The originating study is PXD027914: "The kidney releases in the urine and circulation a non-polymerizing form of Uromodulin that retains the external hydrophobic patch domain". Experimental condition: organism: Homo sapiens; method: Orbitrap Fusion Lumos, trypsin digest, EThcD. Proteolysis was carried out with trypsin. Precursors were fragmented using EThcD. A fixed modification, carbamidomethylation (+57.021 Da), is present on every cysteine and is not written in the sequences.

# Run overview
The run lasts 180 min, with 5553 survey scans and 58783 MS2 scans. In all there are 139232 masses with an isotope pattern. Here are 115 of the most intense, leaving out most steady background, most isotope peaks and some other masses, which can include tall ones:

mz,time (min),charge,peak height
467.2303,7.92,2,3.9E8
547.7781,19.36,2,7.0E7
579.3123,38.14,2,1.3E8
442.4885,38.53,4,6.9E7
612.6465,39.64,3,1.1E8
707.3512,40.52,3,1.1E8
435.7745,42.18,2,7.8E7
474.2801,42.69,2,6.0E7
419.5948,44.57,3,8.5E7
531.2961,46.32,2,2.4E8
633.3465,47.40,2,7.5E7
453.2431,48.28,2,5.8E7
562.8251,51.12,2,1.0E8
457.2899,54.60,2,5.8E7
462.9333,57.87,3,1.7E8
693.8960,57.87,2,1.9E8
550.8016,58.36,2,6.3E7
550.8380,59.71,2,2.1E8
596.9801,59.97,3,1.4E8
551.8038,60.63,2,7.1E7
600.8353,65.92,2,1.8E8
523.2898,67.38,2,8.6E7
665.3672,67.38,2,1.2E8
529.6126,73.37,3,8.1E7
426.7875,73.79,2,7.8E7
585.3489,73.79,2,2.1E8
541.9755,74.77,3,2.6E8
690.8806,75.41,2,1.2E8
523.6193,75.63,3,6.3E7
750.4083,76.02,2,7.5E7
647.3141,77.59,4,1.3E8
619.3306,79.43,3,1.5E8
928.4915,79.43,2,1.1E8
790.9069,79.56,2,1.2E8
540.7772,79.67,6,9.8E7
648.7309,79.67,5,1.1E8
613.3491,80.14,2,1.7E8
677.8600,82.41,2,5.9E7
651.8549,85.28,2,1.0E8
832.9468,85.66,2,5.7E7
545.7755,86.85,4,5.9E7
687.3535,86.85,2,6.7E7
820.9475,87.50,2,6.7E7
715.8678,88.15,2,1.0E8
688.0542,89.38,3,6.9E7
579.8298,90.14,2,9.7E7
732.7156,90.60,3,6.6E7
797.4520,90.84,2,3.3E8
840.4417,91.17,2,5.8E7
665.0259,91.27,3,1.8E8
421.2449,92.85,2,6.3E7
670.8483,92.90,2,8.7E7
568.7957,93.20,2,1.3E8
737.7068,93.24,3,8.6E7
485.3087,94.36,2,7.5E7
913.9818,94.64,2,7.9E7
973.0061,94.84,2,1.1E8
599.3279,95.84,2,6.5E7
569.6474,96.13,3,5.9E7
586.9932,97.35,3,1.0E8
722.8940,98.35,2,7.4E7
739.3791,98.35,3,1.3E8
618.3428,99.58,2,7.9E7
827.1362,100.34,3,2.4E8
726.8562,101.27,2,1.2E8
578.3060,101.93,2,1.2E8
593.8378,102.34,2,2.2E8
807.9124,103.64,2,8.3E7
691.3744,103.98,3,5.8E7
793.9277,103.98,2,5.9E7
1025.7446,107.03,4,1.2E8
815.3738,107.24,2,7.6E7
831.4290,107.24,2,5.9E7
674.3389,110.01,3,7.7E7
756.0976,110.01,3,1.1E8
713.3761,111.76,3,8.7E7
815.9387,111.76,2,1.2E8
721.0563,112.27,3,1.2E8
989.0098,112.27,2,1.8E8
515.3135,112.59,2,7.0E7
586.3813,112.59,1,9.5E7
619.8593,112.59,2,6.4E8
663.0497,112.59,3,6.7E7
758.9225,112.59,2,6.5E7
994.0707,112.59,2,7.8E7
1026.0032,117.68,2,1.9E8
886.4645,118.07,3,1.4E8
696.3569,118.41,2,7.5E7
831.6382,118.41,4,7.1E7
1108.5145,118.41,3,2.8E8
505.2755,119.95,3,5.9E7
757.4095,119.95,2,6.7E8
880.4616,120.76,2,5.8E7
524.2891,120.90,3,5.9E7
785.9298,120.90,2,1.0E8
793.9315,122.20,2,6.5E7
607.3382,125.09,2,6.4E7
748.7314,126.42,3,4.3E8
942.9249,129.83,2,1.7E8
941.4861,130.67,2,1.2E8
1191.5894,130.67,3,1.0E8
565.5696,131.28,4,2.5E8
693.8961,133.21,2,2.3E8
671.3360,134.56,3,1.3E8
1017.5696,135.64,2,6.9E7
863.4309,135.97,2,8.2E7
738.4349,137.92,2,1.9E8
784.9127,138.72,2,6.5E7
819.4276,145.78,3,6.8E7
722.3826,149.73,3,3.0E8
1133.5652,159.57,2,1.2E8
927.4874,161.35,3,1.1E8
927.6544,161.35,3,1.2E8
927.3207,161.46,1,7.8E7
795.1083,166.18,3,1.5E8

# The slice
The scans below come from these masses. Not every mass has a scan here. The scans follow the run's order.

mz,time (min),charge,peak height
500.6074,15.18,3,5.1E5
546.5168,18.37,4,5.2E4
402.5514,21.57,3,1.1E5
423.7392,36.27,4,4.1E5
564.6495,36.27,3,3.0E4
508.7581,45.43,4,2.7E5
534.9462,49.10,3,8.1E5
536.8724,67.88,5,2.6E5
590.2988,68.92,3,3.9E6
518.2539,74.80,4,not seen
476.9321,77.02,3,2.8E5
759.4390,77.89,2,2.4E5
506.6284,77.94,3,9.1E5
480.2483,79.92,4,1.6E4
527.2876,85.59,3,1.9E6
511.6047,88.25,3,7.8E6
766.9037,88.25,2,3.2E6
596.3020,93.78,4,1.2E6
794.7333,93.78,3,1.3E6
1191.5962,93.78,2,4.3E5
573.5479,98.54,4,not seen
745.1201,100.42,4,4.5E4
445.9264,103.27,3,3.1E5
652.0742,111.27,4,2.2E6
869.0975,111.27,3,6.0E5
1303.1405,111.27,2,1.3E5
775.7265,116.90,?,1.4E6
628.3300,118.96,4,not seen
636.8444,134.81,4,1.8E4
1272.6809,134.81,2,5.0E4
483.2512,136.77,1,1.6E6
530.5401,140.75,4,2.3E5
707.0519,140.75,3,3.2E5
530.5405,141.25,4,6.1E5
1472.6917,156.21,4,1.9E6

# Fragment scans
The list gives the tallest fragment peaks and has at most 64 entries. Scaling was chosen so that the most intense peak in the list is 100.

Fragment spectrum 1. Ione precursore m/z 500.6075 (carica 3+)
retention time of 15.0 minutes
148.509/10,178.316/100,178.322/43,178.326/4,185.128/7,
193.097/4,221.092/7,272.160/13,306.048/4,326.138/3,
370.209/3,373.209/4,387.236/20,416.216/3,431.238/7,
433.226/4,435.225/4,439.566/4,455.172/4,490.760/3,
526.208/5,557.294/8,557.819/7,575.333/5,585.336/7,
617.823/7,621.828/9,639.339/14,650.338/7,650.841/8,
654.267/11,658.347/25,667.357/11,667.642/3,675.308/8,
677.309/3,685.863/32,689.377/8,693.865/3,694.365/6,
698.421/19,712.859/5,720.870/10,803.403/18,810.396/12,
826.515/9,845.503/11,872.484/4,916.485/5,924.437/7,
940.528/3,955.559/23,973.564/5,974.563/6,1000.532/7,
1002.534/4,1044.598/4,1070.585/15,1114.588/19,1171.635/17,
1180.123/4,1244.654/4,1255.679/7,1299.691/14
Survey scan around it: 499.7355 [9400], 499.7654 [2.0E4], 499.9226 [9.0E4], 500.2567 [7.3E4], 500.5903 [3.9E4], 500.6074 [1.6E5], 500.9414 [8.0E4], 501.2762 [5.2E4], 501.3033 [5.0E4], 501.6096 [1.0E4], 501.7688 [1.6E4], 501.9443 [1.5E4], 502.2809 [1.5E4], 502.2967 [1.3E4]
Best hit: LAGQTPIKEDTQAK - secure
Fragment assignments: 185.128 b2; 370.209 b4; 387.236 c4; 431.238 z4; 557.294 y10-NH3(2+); 585.336 c6; 621.828 z11(2+); 658.347 y12(2+); 675.308 z6; 685.863 c13(2+); 693.865 y13(2+); 694.365 y13(2+) iso1; 698.421 c7; 803.403 z7; 826.515 c8; 916.485 z8; 955.559 c9; 1070.585 c10; 1114.588 z10; 1171.635 c11; 1299.691 c12

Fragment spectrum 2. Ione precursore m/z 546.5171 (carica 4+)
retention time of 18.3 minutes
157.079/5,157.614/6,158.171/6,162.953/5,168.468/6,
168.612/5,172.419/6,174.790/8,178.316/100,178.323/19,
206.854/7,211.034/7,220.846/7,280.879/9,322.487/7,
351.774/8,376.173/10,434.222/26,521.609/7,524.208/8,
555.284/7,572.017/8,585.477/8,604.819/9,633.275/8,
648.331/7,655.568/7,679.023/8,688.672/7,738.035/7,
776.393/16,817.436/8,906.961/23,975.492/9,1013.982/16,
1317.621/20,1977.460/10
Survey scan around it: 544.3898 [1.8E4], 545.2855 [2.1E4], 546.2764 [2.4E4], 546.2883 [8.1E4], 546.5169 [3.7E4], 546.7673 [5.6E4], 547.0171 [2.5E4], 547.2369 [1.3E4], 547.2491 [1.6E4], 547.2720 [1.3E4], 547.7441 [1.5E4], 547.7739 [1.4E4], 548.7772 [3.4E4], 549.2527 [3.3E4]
Best hit: CGHRPNKEIVSQQEMVDR - probable
Fragment assignments: 434.222 c7(2+); 555.284 c9(2+); 604.819 c10(2+); 633.275 z5; 648.331 c11(2+); 776.393 c13(2+); 906.961 z15(2+); 975.492 z16(2+); 1317.621 z11

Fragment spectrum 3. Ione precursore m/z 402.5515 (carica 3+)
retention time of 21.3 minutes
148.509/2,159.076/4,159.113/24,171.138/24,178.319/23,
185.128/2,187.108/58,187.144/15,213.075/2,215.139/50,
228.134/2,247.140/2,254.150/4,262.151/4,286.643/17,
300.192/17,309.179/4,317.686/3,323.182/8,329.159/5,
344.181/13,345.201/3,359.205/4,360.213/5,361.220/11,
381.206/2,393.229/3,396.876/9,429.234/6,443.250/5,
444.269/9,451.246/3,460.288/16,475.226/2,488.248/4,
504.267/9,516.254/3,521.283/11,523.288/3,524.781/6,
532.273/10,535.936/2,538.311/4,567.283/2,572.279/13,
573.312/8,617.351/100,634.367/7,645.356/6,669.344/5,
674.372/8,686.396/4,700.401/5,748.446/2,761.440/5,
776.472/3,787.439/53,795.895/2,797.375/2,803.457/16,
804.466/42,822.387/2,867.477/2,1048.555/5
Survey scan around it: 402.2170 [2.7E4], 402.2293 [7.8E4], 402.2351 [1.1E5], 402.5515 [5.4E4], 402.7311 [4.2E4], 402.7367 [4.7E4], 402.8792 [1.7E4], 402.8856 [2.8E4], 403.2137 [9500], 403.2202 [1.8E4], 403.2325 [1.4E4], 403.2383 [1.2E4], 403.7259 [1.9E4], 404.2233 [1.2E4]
Best hit: NHAVVLPDANR - probable
Fragment assignments: 286.643 y5(2+); 317.686 b6(2+); 344.181 z3; 396.876 p-NH3(3+); 475.226 y4; 521.283 b5; 524.781 c10(2+); 538.311 c5; 572.279 y5; 634.367 b6; 669.344 z6; 748.446 c7; 867.477 z8; 1048.555 c10

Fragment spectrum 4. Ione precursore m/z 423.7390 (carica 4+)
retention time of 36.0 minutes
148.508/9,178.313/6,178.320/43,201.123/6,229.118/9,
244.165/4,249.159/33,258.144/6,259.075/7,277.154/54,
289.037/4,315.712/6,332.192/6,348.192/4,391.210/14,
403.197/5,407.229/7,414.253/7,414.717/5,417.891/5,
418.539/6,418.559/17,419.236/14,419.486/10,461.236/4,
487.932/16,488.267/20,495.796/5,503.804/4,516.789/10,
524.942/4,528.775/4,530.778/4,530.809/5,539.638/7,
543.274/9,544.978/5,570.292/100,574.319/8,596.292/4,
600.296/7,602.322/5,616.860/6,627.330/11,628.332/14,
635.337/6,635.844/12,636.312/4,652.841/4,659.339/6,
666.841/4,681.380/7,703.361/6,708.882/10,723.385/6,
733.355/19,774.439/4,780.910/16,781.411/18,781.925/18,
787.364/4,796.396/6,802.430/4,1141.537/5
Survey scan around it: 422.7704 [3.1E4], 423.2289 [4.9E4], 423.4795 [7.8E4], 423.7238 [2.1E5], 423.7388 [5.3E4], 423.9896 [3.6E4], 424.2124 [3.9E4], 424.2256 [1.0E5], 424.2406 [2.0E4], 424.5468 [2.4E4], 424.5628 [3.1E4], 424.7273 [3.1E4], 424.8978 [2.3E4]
Best hit: EKGELEVLGKHPDIK - secure
Fragment assignments: 258.144 b2; 332.192 c3; 419.236 p-H2O(4+); 419.486 p-NH3(4+); 461.236 c4; 495.796 z9(2+); 503.804 y9(2+); 574.319 c5; 602.322 b11-NH3(2+); 616.860 z11(2+); 681.380 z12(2+); 703.361 c6; 781.925 c14(2+); 802.430 c7

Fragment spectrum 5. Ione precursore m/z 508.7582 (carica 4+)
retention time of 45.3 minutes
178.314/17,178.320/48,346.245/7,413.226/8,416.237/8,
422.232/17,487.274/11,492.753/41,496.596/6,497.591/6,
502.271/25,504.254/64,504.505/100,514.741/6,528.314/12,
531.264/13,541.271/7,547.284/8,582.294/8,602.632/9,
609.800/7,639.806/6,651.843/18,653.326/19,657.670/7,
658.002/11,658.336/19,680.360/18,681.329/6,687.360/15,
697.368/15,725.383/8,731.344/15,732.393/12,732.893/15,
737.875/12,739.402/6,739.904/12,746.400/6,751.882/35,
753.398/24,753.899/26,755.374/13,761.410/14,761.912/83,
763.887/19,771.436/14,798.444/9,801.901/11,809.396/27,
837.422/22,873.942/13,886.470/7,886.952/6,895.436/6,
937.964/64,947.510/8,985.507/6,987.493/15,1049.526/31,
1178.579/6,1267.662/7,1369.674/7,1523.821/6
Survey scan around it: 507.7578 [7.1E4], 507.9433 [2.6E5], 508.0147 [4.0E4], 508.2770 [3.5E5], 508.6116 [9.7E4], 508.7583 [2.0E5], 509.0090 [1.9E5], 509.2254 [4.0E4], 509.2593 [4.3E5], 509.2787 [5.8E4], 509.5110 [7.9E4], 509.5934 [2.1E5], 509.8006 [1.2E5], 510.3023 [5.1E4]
Best hit: QVDAQIVDYRPAEDKER - secure
Fragment assignments: 416.237 z3; 492.753 z8(2+); 497.591 y12(3+); 504.254 p-H2O(4+); 504.505 p-NH3(4+); 531.264 z4; 547.284 y4; 582.294 y9(2+); 639.806 y10(2+); 651.843 c11(2+); 681.329 z11(2+); 687.360 c12(2+); 731.344 z6; 737.875 z12(2+); 751.882 c13(2+); 771.436 c7; 801.901 z13(2+); 809.396 c14(2+); 837.422 z14(2+); 886.470 c8; 937.964 c16(2+); 985.507 z8+H; 1049.526 c9

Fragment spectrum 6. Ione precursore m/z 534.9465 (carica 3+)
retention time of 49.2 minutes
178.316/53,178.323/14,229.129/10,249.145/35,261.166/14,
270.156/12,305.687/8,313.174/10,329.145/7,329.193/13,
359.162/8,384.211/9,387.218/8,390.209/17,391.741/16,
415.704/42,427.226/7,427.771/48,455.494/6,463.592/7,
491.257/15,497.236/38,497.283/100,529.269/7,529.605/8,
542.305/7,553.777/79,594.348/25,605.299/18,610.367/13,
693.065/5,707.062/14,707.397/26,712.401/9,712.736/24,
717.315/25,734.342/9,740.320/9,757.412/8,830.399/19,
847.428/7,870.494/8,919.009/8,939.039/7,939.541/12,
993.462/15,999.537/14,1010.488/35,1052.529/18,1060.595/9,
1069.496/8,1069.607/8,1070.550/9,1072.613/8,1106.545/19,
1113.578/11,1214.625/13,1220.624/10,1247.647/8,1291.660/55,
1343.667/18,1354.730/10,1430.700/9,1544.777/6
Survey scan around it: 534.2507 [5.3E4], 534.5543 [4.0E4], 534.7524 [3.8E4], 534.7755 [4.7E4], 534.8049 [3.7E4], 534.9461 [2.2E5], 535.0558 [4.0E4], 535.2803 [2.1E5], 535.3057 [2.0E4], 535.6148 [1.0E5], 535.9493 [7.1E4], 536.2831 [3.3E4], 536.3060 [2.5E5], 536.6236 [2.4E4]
Best hit: RSETNEIYIPAGPR - secure
Fragment assignments: 249.145 y5(2+); 261.166 c2; 305.687 y6(2+); 313.174 z3; 329.193 y3; 359.162 b6(2+); 384.211 z4; 387.218 y7(2+); 390.209 c3; 415.704 b7(2+); 491.257 c4; 497.236 b8(2+); 497.283 y5; 529.269 p-NH3(3+); 529.605 p-NH3(3+) iso1; 553.777 b9(2+); 594.348 z6; 605.299 c5; 610.367 y6; 717.315 b6; 734.342 c6; 757.412 z7; 830.399 b7; 847.428 c7; 870.494 z8; 993.462 b8; 999.537 z9; 1010.488 c8; 1106.545 b9; 1113.578 z10; 1214.625 z11; 1220.624 c10; 1291.660 c11; 1343.667 z12; 1430.700 z13

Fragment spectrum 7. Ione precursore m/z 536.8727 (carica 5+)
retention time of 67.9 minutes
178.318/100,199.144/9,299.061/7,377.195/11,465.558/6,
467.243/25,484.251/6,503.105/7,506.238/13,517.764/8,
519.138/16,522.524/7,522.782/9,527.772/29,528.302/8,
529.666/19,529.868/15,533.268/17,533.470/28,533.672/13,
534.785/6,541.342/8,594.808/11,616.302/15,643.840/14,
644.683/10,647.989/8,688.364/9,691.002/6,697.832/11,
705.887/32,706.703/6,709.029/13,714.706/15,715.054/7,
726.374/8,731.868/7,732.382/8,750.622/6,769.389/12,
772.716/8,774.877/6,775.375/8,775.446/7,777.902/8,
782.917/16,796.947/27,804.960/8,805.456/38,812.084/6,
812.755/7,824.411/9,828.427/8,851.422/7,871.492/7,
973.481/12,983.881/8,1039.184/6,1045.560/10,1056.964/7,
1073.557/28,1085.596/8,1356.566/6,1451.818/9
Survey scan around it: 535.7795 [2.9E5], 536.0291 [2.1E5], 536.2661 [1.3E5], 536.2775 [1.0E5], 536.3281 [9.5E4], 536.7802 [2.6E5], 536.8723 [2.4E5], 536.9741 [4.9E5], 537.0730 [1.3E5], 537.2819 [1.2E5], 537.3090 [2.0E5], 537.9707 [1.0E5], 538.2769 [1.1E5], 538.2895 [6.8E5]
Best hit: ACKEEGIKTVAVYSTADTELMHVK - probable
Fragment assignments: 377.195 c3; 465.558 y12(3+); 467.243 c8(2+); 506.238 c4; 517.764 c9(2+); 533.268 p-H2O(5+); 533.470 p-NH3(5+); 533.672 p-NH3(5+) iso1; 616.302 y11(2+); 643.840 b12(2+); 647.989 c18(3+); 688.364 y19(3+); 691.002 c19(3+); 697.832 y12(2+); 774.877 z14(2+); 775.375 z14(2+) iso1; 824.411 z15(2+)

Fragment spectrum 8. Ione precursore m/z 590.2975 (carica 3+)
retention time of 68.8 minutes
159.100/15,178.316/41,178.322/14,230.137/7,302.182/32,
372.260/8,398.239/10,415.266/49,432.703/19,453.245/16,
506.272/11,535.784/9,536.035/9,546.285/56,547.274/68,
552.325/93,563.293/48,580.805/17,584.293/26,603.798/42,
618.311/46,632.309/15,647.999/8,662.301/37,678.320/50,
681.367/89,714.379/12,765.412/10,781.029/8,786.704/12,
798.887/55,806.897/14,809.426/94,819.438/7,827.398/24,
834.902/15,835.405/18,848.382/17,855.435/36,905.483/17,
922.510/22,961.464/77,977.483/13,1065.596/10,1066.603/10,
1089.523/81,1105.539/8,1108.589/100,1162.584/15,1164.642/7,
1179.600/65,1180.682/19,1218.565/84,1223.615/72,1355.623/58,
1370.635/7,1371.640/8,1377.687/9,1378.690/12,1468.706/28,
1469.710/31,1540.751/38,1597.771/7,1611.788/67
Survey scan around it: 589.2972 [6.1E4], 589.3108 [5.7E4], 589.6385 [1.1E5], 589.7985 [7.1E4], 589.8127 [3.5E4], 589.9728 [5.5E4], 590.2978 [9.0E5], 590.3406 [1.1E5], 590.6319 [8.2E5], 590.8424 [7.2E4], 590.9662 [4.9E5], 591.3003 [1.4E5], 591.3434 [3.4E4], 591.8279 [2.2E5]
Best hit: VGQLHEQLWDGPYAR - secure
Fragment assignments: 159.100 z1; 230.137 z2; 302.182 c3; 398.239 b4; 415.266 c4; 432.703 y7(2+); 453.245 b8(2+); 506.272 y4; 546.285 b9(2+); 547.274 z5; 552.325 c5; 563.293 y5; 584.293 p-H2O(3+); 603.798 b10(2+); 632.309 b11(2+); 662.301 z6; 678.320 y6; 681.367 c6; 798.887 z13(2+); 806.897 y13(2+); 809.426 c7; 827.398 z14(2+); 835.405 y14(2+); 848.382 z7; 905.483 b8; 922.510 c8; 961.464 z8; 977.483 y8; 1089.523 z9; 1105.539 y9; 1108.589 c9; 1218.565 z10; 1223.615 c10; 1355.623 z11; 1371.640 y11; 1377.687 c12; 1378.690 c12 iso1; 1468.706 z12; 1469.710 z12+H; 1540.751 c13; 1597.771 z13+H; 1611.788 c14

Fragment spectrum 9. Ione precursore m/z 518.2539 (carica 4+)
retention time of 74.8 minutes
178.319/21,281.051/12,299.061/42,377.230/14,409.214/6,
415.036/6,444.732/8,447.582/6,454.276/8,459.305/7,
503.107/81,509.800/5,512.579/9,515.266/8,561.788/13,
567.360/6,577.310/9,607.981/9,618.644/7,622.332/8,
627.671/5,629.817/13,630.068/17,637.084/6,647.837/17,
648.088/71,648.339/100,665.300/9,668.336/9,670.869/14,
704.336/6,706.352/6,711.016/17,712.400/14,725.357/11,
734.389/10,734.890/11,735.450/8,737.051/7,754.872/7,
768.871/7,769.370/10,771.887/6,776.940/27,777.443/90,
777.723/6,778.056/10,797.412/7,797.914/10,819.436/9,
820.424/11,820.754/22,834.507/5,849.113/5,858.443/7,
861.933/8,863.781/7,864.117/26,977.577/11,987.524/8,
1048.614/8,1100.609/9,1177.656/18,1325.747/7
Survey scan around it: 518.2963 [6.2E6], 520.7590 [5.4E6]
Best hit: not identified

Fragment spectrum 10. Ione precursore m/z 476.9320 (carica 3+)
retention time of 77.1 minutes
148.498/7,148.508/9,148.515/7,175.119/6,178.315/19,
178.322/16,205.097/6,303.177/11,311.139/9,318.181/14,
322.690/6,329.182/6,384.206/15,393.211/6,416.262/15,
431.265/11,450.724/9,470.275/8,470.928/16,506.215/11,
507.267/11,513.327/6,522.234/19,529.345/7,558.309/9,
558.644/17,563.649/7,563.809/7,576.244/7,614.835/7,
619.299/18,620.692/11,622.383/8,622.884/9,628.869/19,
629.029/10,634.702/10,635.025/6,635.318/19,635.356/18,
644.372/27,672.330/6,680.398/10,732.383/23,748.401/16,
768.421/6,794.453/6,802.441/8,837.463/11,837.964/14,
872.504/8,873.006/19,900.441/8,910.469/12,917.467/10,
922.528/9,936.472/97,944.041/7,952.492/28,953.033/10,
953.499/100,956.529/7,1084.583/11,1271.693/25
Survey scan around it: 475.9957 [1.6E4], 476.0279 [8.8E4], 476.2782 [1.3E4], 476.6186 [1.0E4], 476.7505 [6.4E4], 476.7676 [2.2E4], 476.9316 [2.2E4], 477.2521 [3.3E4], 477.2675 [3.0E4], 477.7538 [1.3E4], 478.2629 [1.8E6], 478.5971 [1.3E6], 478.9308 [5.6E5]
Best hit: SIQQQSLDLLQR - secure
Fragment assignments: 175.119 y1; 303.177 y2; 322.690 y5(2+); 329.182 b3; 416.262 y3; 470.928 p-H2O(3+); 513.327 z4; 529.345 y4; 614.835 y10(2+); 644.372 y5; 672.330 b6; 802.441 c7; 900.441 b8; 917.467 c8; 956.529 z8; 1084.583 z9; 1271.693 c11
Another precursor seems to contribute: FGLLEMSR (2+, m/z 476.75): 205.097 b2; 318.181 b3; 431.265 b4; 522.234 y4; 635.318 y5; 748.401 y6

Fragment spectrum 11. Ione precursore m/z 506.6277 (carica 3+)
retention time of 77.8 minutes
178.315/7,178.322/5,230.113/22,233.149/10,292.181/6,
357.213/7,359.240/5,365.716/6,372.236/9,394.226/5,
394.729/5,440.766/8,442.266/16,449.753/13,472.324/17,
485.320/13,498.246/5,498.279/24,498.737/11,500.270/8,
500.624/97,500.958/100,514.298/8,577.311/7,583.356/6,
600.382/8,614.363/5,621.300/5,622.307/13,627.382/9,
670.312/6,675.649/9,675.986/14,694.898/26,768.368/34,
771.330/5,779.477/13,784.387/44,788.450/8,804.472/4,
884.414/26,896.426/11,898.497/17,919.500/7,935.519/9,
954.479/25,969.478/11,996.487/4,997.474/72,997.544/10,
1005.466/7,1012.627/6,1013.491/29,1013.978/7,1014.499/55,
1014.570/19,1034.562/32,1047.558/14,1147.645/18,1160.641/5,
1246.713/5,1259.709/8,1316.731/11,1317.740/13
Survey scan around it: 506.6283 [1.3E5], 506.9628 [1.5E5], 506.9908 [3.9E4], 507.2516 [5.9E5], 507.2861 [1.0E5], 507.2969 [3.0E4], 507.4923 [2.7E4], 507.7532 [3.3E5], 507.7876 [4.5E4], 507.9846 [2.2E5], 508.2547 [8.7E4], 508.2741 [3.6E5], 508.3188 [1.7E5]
Best hit: KGGVLQFGTELVAAK - secure
Fragment assignments: 292.181 b6(2+); 357.213 y7-H2O(2+); 359.240 c4; 365.716 b7(2+); 372.236 z4; 394.226 b8(2+); 394.729 y8(2+); 472.324 c5; 485.320 z5; 500.270 b10-H2O(2+); 500.624 p-H2O(3+); 500.958 p-H2O(3+) iso1; 583.356 b6; 600.382 c6; 614.363 z6; 694.898 c14(2+); 788.450 y8; 804.472 c8; 919.500 z9; 935.519 y9; 1034.562 c10; 1047.558 z10; 1147.645 c11; 1160.641 z11; 1246.713 c12; 1259.709 z12; 1316.731 z13; 1317.740 c13

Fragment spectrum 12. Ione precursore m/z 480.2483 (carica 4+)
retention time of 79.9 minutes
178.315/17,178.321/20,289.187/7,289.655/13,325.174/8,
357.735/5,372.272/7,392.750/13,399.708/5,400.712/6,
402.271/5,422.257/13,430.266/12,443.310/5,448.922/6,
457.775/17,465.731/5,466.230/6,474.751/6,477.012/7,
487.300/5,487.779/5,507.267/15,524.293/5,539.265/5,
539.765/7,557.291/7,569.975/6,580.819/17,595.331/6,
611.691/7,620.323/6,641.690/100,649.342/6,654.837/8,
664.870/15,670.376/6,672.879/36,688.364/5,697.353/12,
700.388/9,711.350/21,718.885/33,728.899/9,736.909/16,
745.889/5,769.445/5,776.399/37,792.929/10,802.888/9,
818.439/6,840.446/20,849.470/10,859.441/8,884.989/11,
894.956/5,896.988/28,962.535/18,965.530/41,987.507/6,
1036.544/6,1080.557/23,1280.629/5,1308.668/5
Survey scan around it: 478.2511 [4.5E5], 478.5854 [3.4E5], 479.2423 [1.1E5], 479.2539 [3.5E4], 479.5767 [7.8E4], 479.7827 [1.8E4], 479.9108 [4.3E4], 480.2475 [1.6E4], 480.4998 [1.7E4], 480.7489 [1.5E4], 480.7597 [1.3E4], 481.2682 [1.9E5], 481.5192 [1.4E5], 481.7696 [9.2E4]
Best hit: AGGDIEKAIDDMRASGAIK - uncertain
Fragment assignments: 474.751 y9(2+); 688.364 c7; 802.888 c16(2+); 894.956 c18(2+); 987.507 c10

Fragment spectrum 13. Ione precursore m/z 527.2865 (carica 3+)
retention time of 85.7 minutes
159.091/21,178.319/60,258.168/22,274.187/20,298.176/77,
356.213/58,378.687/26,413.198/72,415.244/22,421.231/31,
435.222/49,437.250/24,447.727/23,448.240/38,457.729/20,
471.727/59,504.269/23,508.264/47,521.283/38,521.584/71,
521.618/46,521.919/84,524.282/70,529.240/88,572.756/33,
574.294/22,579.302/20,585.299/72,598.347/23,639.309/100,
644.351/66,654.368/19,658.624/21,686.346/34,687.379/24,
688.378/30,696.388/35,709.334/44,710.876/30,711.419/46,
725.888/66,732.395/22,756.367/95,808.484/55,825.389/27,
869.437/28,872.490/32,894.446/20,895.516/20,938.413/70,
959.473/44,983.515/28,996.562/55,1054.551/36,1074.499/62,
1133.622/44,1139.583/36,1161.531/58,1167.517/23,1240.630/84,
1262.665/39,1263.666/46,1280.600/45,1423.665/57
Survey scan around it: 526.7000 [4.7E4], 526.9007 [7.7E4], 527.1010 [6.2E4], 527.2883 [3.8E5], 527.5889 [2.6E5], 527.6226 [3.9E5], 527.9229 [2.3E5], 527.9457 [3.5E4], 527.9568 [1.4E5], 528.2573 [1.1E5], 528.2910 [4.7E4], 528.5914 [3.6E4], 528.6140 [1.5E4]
Best hit: TSLEHTSLPAWLPK - secure
Fragment assignments: 159.091 imm(W); 298.176 int SLP; 356.213 y6(2+); 435.222 b8(2+); 448.240 c4; 521.283 p-H2O(3+); 521.618 p-H2O(3+) iso1; 585.299 c5; 598.347 z5; 686.346 c6; 687.379 y12-H2O(2+); 688.378 z12(2+); 696.388 y12(2+); 711.419 y6; 725.888 c13(2+); 808.484 z7; 869.437 b8; 895.516 z8; 983.515 c9; 996.562 z9; 1054.551 c10; 1133.622 z10; 1240.630 c11; 1262.665 z11; 1263.666 z11+H
Another precursor seems to contribute: FHITAGEWDSYVR (3+, m/z 527.59): 274.187 y2; 437.250 y3; 524.282 y4; 639.309 y5; 756.367 b7; 825.389 y6

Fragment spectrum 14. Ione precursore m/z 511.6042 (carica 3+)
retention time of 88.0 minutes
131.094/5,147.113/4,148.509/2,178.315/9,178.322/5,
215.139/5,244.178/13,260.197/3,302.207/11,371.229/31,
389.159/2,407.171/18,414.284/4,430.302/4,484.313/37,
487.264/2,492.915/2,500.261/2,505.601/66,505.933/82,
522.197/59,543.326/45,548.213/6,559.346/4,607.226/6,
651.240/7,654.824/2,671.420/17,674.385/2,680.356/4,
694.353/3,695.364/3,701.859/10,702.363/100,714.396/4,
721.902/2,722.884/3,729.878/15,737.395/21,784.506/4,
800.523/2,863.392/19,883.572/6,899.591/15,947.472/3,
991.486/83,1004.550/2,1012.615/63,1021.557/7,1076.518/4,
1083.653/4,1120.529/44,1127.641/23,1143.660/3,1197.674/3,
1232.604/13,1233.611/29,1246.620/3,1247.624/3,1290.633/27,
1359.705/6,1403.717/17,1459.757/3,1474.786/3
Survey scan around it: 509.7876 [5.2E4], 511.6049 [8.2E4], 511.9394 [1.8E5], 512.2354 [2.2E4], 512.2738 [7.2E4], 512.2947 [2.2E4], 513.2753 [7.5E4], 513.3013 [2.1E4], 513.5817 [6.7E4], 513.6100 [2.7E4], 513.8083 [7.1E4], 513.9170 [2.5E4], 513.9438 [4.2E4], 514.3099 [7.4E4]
Best hit: QTCDEVLKELGIK - secure
Fragment assignments: 131.094 z1; 147.113 y1; 244.178 z2; 260.197 y2; 302.207 z3+H; 371.229 int LKE; 407.171 c3; 414.284 z4; 430.302 y4; 484.313 int LKEL; 505.601 p-H2O(3+); 505.933 p-NH3(3+); 522.197 c4; 543.326 z5; 559.346 y5; 651.240 c5; 671.420 z6; 694.353 y12-NH3(2+); 702.363 c12(2+); 784.506 z7; 800.523 y7; 863.392 c7; 883.572 z8; 899.591 y8; 991.486 c8; 1012.615 z9; 1120.529 c9; 1127.641 z10; 1143.660 y10; 1232.604 c10-H; 1233.611 c10; 1290.633 c11; 1403.717 c12

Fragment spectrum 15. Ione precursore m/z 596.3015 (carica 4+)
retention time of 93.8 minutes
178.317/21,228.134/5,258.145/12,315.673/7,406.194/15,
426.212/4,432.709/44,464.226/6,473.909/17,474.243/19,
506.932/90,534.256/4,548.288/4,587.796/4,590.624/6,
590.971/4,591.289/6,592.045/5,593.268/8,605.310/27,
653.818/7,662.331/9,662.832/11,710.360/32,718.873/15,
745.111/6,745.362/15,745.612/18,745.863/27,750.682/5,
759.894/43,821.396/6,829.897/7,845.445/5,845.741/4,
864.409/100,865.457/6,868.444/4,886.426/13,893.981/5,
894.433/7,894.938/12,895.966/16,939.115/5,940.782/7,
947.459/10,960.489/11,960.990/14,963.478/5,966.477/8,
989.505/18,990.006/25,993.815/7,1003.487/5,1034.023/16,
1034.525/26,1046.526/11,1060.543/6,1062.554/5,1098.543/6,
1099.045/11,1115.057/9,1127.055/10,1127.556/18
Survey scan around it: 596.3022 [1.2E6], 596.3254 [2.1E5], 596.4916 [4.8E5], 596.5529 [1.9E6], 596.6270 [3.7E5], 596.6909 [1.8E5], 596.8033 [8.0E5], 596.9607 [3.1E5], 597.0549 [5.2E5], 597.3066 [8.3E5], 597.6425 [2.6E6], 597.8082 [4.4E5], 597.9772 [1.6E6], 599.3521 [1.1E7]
Best hit: HHNTYVVNLNNLVPGTEFEGK - secure
Fragment assignments: 228.134 int NL; 406.194 c3; 426.212 b7(2+); 432.709 y8(2+); 464.226 z4; 473.909 b12(3+); 474.243 b12(3+) iso1; 506.932 b13(3+); 548.288 c9(2+); 587.796 z11(2+); 592.045 p-NH3(4+); 593.268 z5; 605.310 c10(2+); 653.818 b11(2+); 662.331 c11(2+); 662.832 c11(2+) iso1; 710.360 b12(2+); 718.873 c12(2+); 759.894 b13(2+); 845.445 c15(2+); 864.409 y8; 865.457 y16(2+); 868.444 c7; 895.966 c16(2+); 947.459 z9; 960.489 c17(2+); 960.990 c17(2+) iso1; 963.478 y9; 989.505 z18(2+); 990.006 z18(2+) iso1; 1034.023 c18(2+); 1034.525 c18(2+) iso1; 1046.526 z19(2+); 1060.543 z10; 1098.543 c19(2+); 1099.045 c19(2+) iso1; 1115.057 z20(2+); 1127.055 c20(2+); 1127.556 c20(2+) iso1

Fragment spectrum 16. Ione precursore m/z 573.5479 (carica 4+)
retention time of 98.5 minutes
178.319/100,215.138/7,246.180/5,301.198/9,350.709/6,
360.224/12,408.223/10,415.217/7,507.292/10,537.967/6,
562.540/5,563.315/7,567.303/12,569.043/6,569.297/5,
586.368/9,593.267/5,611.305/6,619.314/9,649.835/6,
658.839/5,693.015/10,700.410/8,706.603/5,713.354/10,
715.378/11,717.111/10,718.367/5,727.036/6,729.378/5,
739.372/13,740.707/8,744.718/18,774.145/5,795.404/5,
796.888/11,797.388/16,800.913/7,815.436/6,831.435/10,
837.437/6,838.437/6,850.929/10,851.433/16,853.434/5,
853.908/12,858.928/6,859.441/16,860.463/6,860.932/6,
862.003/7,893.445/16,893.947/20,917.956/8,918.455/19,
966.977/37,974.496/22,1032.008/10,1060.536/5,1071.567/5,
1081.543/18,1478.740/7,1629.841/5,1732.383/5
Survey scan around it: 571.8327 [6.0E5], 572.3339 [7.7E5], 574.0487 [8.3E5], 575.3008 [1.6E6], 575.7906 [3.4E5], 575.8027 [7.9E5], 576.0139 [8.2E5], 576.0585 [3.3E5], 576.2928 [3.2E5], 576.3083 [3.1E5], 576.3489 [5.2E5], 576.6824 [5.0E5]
Best hit: LTQFWIQHQMFDNKLDVK - secure
Fragment assignments: 215.138 b2; 246.180 y2; 350.709 z6(2+); 360.224 c3; 408.223 z7(2+); 507.292 c4; 569.043 p-H2O(4+); 569.297 p-H2O(4+) iso1; 586.368 z5; 611.305 z10(2+); 619.314 y10(2+); 693.015 y16(3+); 700.410 z6; 739.372 c11(2+); 796.888 c12(2+); 797.388 c12(2+) iso1; 815.436 z7; 853.908 c13(2+); 893.445 z14(2+); 893.947 z14(2+) iso1; 917.956 c14(2+); 966.977 z15(2+); 974.496 c15(2+); 1032.008 c16(2+); 1071.567 c8; 1081.543 c17(2+)

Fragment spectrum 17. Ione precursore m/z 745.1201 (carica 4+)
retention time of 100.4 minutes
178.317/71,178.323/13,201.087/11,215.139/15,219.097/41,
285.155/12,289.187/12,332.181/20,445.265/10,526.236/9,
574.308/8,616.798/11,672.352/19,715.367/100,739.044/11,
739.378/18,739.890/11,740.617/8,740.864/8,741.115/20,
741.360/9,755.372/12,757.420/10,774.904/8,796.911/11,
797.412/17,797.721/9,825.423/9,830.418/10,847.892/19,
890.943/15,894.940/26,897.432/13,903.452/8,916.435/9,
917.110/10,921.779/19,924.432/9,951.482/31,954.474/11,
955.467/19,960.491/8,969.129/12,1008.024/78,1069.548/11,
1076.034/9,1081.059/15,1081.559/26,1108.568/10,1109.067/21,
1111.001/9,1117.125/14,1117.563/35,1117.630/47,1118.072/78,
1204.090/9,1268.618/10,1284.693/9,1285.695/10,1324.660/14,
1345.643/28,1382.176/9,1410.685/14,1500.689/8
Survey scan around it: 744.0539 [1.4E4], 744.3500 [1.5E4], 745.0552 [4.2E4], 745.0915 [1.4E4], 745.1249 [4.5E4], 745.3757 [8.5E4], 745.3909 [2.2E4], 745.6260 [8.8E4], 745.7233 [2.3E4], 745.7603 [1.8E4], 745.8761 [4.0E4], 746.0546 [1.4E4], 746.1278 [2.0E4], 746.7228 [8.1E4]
Best hit: TLGYPVLEVSAHHGNGMEQLQQQLDGR - secure
Fragment assignments: 215.139 b2; 289.187 c3; 739.890 c14(2+); 740.617 p-H2O(4+); 740.864 p-NH3(4+); 741.115 p-NH3(4+) iso1; 741.360 p-NH3(4+) iso2; 796.911 c15(2+); 797.412 c15(2+) iso1; 825.423 c16(2+); 847.892 z15(2+); 890.943 c17(2+); 897.432 z24(3+); 921.779 y25(3+); 924.432 y16(2+); 955.467 c18(2+); 1069.548 z9; 1076.034 c20(2+); 1204.090 c22(2+); 1284.693 c12; 1285.695 c12 iso1; 1324.660 c24(2+); 1345.643 y11; 1382.176 y25(2+); 1410.685 c26(2+); 1500.689 z13

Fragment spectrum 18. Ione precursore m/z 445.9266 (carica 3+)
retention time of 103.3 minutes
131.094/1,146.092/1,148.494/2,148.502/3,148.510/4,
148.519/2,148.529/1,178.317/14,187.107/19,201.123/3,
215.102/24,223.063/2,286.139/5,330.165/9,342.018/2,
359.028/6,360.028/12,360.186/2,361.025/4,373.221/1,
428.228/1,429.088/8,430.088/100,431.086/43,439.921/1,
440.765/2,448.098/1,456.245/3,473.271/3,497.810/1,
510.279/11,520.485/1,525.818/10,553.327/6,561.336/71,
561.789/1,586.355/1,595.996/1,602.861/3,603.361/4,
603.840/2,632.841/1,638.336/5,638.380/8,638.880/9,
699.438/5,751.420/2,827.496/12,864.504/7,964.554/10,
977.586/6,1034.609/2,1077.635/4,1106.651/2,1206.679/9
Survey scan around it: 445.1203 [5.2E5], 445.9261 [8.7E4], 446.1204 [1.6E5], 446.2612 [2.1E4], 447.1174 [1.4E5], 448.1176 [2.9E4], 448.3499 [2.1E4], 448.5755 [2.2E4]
Best hit: DVAGIIIQHLEK - uncertain; DVAGIIIQHIEK - uncertain
Mass alone cannot separate the I and L versions.
Fragment assignments (first sequence): 131.094 z1; 187.107 a2; 215.102 b2; 286.139 b3; 360.186 c4; 373.221 z3; 439.921 p-H2O(3+); 440.765 y7(2+); 456.245 b5; 473.271 c5; 510.279 z4; 525.818 y9(2+); 553.327 z10(2+); 561.336 y10(2+); 586.355 c6; 602.861 z11(2+); 603.361 z11(2+) iso1; 603.840 c11(2+); 638.336 z5; 699.438 c7; 751.420 z6; 827.496 c8; 864.504 z7; 964.554 c9; 977.586 z8; 1034.609 z9; 1077.635 c10; 1106.651 z10+H; 1206.679 c11

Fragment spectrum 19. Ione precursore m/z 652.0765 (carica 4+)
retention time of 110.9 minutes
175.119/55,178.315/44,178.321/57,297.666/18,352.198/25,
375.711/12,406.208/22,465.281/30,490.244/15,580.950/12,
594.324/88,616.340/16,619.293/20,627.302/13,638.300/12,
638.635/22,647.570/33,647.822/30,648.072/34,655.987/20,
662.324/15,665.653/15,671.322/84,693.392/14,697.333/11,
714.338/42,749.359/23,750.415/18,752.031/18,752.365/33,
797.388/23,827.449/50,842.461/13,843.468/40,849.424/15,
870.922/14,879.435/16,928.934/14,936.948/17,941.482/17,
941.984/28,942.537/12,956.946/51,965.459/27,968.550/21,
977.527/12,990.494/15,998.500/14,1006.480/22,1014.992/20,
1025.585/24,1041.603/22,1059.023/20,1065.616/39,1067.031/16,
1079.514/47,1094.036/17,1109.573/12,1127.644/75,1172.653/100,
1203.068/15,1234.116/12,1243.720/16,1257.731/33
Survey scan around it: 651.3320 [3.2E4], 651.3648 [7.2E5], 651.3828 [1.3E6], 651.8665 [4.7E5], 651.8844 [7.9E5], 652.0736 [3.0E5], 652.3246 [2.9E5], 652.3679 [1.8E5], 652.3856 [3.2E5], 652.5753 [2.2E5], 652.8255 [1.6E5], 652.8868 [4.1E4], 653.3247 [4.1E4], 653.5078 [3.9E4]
Best hit: AIQCHNKQELEELFDGVELPVH - secure
Fragment assignments: 297.666 y5(2+); 352.198 y3; 375.711 y7(2+); 465.281 y4; 490.244 c4; 580.950 b14(3+); 594.324 y5; 619.293 b15(3+); 627.302 c5; 638.300 b16(3+); 638.635 b16(3+) iso1; 647.570 p-H2O(4+); 647.822 p-NH3(4+); 648.072 p-NH3(4+) iso1; 671.322 b17(3+); 693.392 y6; 714.338 b18(3+); 749.359 c12(2+); 750.415 y7; 752.031 b19(3+); 752.365 b19(3+) iso1; 797.388 b13(2+); 849.424 z8; 870.922 b14(2+); 879.435 c14(2+); 936.948 c15(2+); 941.482 y16(2+); 941.984 y16(2+) iso1; 956.946 b16(2+); 965.459 c16(2+); 990.494 z17(2+); 998.500 y17(2+); 1006.480 b17(2+); 1014.992 c17(2+); 1059.023 z18(2+); 1067.031 y18(2+); 1079.514 c18(2+); 1109.573 z10; 1203.068 z20(2+); 1234.116 c21(2+)
Another precursor seems to contribute: IFVVNLEQAIR (2+, m/z 651.38): 175.119 y1; 616.340 y5; 843.468 y7; 942.537 y8; 1041.603 y9; 1127.644 b10

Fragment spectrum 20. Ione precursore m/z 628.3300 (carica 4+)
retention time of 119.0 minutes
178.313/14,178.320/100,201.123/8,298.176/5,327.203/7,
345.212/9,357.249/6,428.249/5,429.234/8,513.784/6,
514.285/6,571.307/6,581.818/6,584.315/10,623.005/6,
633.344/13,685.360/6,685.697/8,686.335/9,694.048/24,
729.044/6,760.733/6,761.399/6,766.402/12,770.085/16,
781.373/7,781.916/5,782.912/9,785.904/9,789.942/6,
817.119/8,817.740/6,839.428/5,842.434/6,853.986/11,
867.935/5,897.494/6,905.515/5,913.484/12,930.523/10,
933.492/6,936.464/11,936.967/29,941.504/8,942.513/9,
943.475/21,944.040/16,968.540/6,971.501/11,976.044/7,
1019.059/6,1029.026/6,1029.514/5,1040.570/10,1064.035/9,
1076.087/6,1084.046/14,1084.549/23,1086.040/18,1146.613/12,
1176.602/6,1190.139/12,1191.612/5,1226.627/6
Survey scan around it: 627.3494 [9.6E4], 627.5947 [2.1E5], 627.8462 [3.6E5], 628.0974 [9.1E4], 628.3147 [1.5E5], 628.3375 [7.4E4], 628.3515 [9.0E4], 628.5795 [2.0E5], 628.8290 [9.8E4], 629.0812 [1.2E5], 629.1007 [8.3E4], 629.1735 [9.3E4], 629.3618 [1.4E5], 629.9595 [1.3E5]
Best hit: VDIEPDRVYIFTPDGHAIDLPK - secure
Fragment assignments: 345.212 c3; 357.249 y3; 571.307 c5; 685.360 y18(3+); 685.697 y18(3+) iso1; 686.335 c6; 760.733 z20(3+); 781.916 c13(2+); 785.904 z14(2+); 839.428 c14(2+); 842.434 c7; 867.935 c15(2+); 913.484 z16(2+); 936.464 c16(2+); 941.504 c8; 942.513 c8 iso1; 1084.046 z19(2+); 1084.549 z19(2+) iso1; 1086.040 c19(2+)

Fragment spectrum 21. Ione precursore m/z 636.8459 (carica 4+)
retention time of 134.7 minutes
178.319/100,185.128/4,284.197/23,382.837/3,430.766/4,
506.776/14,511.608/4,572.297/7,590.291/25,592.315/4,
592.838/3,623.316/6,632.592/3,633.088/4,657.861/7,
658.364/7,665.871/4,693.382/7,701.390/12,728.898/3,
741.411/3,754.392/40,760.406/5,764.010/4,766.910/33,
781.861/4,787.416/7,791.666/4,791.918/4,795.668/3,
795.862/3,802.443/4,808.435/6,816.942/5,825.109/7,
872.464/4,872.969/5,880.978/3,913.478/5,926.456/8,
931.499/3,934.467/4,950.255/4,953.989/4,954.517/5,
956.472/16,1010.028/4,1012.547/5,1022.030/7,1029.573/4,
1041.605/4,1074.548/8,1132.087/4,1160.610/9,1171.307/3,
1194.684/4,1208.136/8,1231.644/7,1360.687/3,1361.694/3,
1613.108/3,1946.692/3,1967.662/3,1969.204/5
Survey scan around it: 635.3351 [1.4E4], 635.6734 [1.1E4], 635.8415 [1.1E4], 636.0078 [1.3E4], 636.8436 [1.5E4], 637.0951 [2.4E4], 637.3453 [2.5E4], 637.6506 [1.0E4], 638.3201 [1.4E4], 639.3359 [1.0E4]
Best hit: ALVPEFQQVMAETPQGVLSKPFK - secure
Fragment assignments: 185.128 b2; 284.197 b3; 511.608 y14(3+); 592.838 y11-NH3(2+); 632.592 p-NH3(4+); 657.861 z12(2+); 658.364 z12(2+) iso1; 665.871 y12(2+); 693.382 z13(2+); 701.390 y13(2+); 754.392 y20(3+); 766.910 y14(2+); 787.416 y21(3+); 802.443 c7; 808.435 z15(2+); 825.109 y22(3+); 872.464 z16(2+); 872.969 z16(2+) iso1; 913.478 b8; 1010.028 z18(2+); 1012.547 b9; 1029.573 c9; 1074.548 z19(2+); 1160.610 c10; 1208.136 c22(2+); 1231.644 c11; 1360.687 c12; 1361.694 c12 iso1

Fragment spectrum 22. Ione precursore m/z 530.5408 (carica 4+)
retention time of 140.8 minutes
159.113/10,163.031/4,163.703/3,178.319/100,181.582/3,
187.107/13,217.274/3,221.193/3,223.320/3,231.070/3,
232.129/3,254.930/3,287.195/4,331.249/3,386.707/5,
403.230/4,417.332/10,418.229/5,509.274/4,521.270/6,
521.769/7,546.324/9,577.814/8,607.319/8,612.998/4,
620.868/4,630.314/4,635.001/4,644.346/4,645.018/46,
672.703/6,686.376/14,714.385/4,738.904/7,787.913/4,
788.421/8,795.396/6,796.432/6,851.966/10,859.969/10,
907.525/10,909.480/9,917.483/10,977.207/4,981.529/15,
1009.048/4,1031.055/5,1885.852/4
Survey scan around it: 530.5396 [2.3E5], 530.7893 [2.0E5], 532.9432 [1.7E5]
Best hit: SVVDKFLTELQAQLEDKR - secure
Fragment assignments: 159.113 a2; 187.107 b2; 287.195 z2; 386.707 z6(2+); 403.230 z3+H; 418.229 c4; 546.324 c5; 607.319 z10(2+); 644.346 z5; 645.018 y16(3+); 672.703 z17(3+); 714.385 z12(2+); 738.904 c13(2+); 787.913 z13(2+); 788.421 y6; 851.966 z14(2+); 859.969 y14(2+); 907.525 c8; 909.480 z15(2+); 917.483 y15(2+); 981.529 c17(2+)

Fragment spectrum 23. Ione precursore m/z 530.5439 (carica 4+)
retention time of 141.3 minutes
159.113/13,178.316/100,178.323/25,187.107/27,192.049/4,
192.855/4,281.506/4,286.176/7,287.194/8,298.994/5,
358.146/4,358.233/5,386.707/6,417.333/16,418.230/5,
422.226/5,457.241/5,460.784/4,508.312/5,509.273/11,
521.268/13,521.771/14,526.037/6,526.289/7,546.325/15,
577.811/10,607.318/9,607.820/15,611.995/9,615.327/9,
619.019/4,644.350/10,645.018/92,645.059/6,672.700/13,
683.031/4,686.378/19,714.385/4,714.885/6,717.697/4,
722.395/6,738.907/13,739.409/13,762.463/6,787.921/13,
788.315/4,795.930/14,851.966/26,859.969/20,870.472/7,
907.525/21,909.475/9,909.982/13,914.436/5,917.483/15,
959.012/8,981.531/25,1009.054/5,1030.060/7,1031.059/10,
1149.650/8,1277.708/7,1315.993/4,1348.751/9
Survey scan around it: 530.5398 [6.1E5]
Same precursor as scan 22 and at about the same time. Recurring here: scan 22's z5, z6(2+), z10(2+), z12(2+), z13(2+), z14(2+), z15(2+) and z17(3+).
Best hit: SVVDKFLTELQAQLEDKR - probable
Fragment assignments: 159.113 a2; 187.107 b2; 286.176 b3; 287.194 z2; 386.707 z6(2+); 418.230 c4; 422.226 z7(2+); 526.037 p-H2O(4+); 526.289 p-NH3(4+); 546.325 c5; 607.318 z10(2+); 611.995 y15(3+); 615.327 y10(2+); 644.350 z5; 645.018 y16(3+); 672.700 z17(3+); 714.385 z12(2+); 714.885 z12(2+) iso1; 722.395 y12(2+); 738.907 c13(2+); 739.409 c13(2+) iso1; 787.921 z13(2+); 795.930 y13(2+); 851.966 z14(2+); 859.969 y14(2+); 907.525 c8; 909.475 z15(2+); 909.982 z15(2+) iso1; 917.483 y15(2+); 959.012 z16(2+); 981.531 c17(2+); 1149.650 c10; 1277.708 c11; 1348.751 c12

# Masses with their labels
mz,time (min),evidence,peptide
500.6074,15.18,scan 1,LAGQTPIKEDTQAK
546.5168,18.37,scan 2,CGHRPNKEIVSQQEMVDR
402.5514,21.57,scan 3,NHAVVLPDANR
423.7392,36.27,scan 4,EKGELEVLGKHPDIK
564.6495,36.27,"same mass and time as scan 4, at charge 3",EKGELEVLGKHPDIK
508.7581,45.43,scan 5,QVDAQIVDYRPAEDKER
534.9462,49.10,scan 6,RSETNEIYIPAGPR
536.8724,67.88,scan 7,ACKEEGIKTVAVYSTADTELMHVK
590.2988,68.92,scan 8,VGQLHEQLWDGPYAR
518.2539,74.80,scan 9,unknown
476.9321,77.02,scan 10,SIQQQSLDLLQR
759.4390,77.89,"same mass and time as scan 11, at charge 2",KGGVLQFGTELVAAK
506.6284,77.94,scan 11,KGGVLQFGTELVAAK
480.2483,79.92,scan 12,AGGDIEKAIDDMRASGAIK (uncertain)
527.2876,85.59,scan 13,TSLEHTSLPAWLPK
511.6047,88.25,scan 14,QTCDEVLKELGIK
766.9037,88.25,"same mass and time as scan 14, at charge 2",QTCDEVLKELGIK
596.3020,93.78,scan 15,HHNTYVVNLNNLVPGTEFEGK
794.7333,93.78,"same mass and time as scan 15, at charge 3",HHNTYVVNLNNLVPGTEFEGK
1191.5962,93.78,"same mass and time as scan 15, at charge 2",HHNTYVVNLNNLVPGTEFEGK
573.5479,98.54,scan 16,LTQFWIQHQMFDNKLDVK
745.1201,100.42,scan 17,TLGYPVLEVSAHHGNGMEQLQQQLDGR
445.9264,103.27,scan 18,DVAGIIIQHLEK (I or L uncertain)
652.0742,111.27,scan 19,AIQCHNKQELEELFDGVELPVH
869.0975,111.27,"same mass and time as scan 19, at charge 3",AIQCHNKQELEELFDGVELPVH
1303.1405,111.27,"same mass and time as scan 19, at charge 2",AIQCHNKQELEELFDGVELPVH
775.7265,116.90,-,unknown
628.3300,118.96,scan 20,VDIEPDRVYIFTPDGHAIDLPK
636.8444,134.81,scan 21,ALVPEFQQVMAETPQGVLSKPFK
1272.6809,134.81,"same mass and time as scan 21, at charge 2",ALVPEFQQVMAETPQGVLSKPFK
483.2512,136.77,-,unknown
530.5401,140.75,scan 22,SVVDKFLTELQAQLEDKR
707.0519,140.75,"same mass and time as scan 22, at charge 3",SVVDKFLTELQAQLEDKR
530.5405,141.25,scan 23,SVVDKFLTELQAQLEDKR
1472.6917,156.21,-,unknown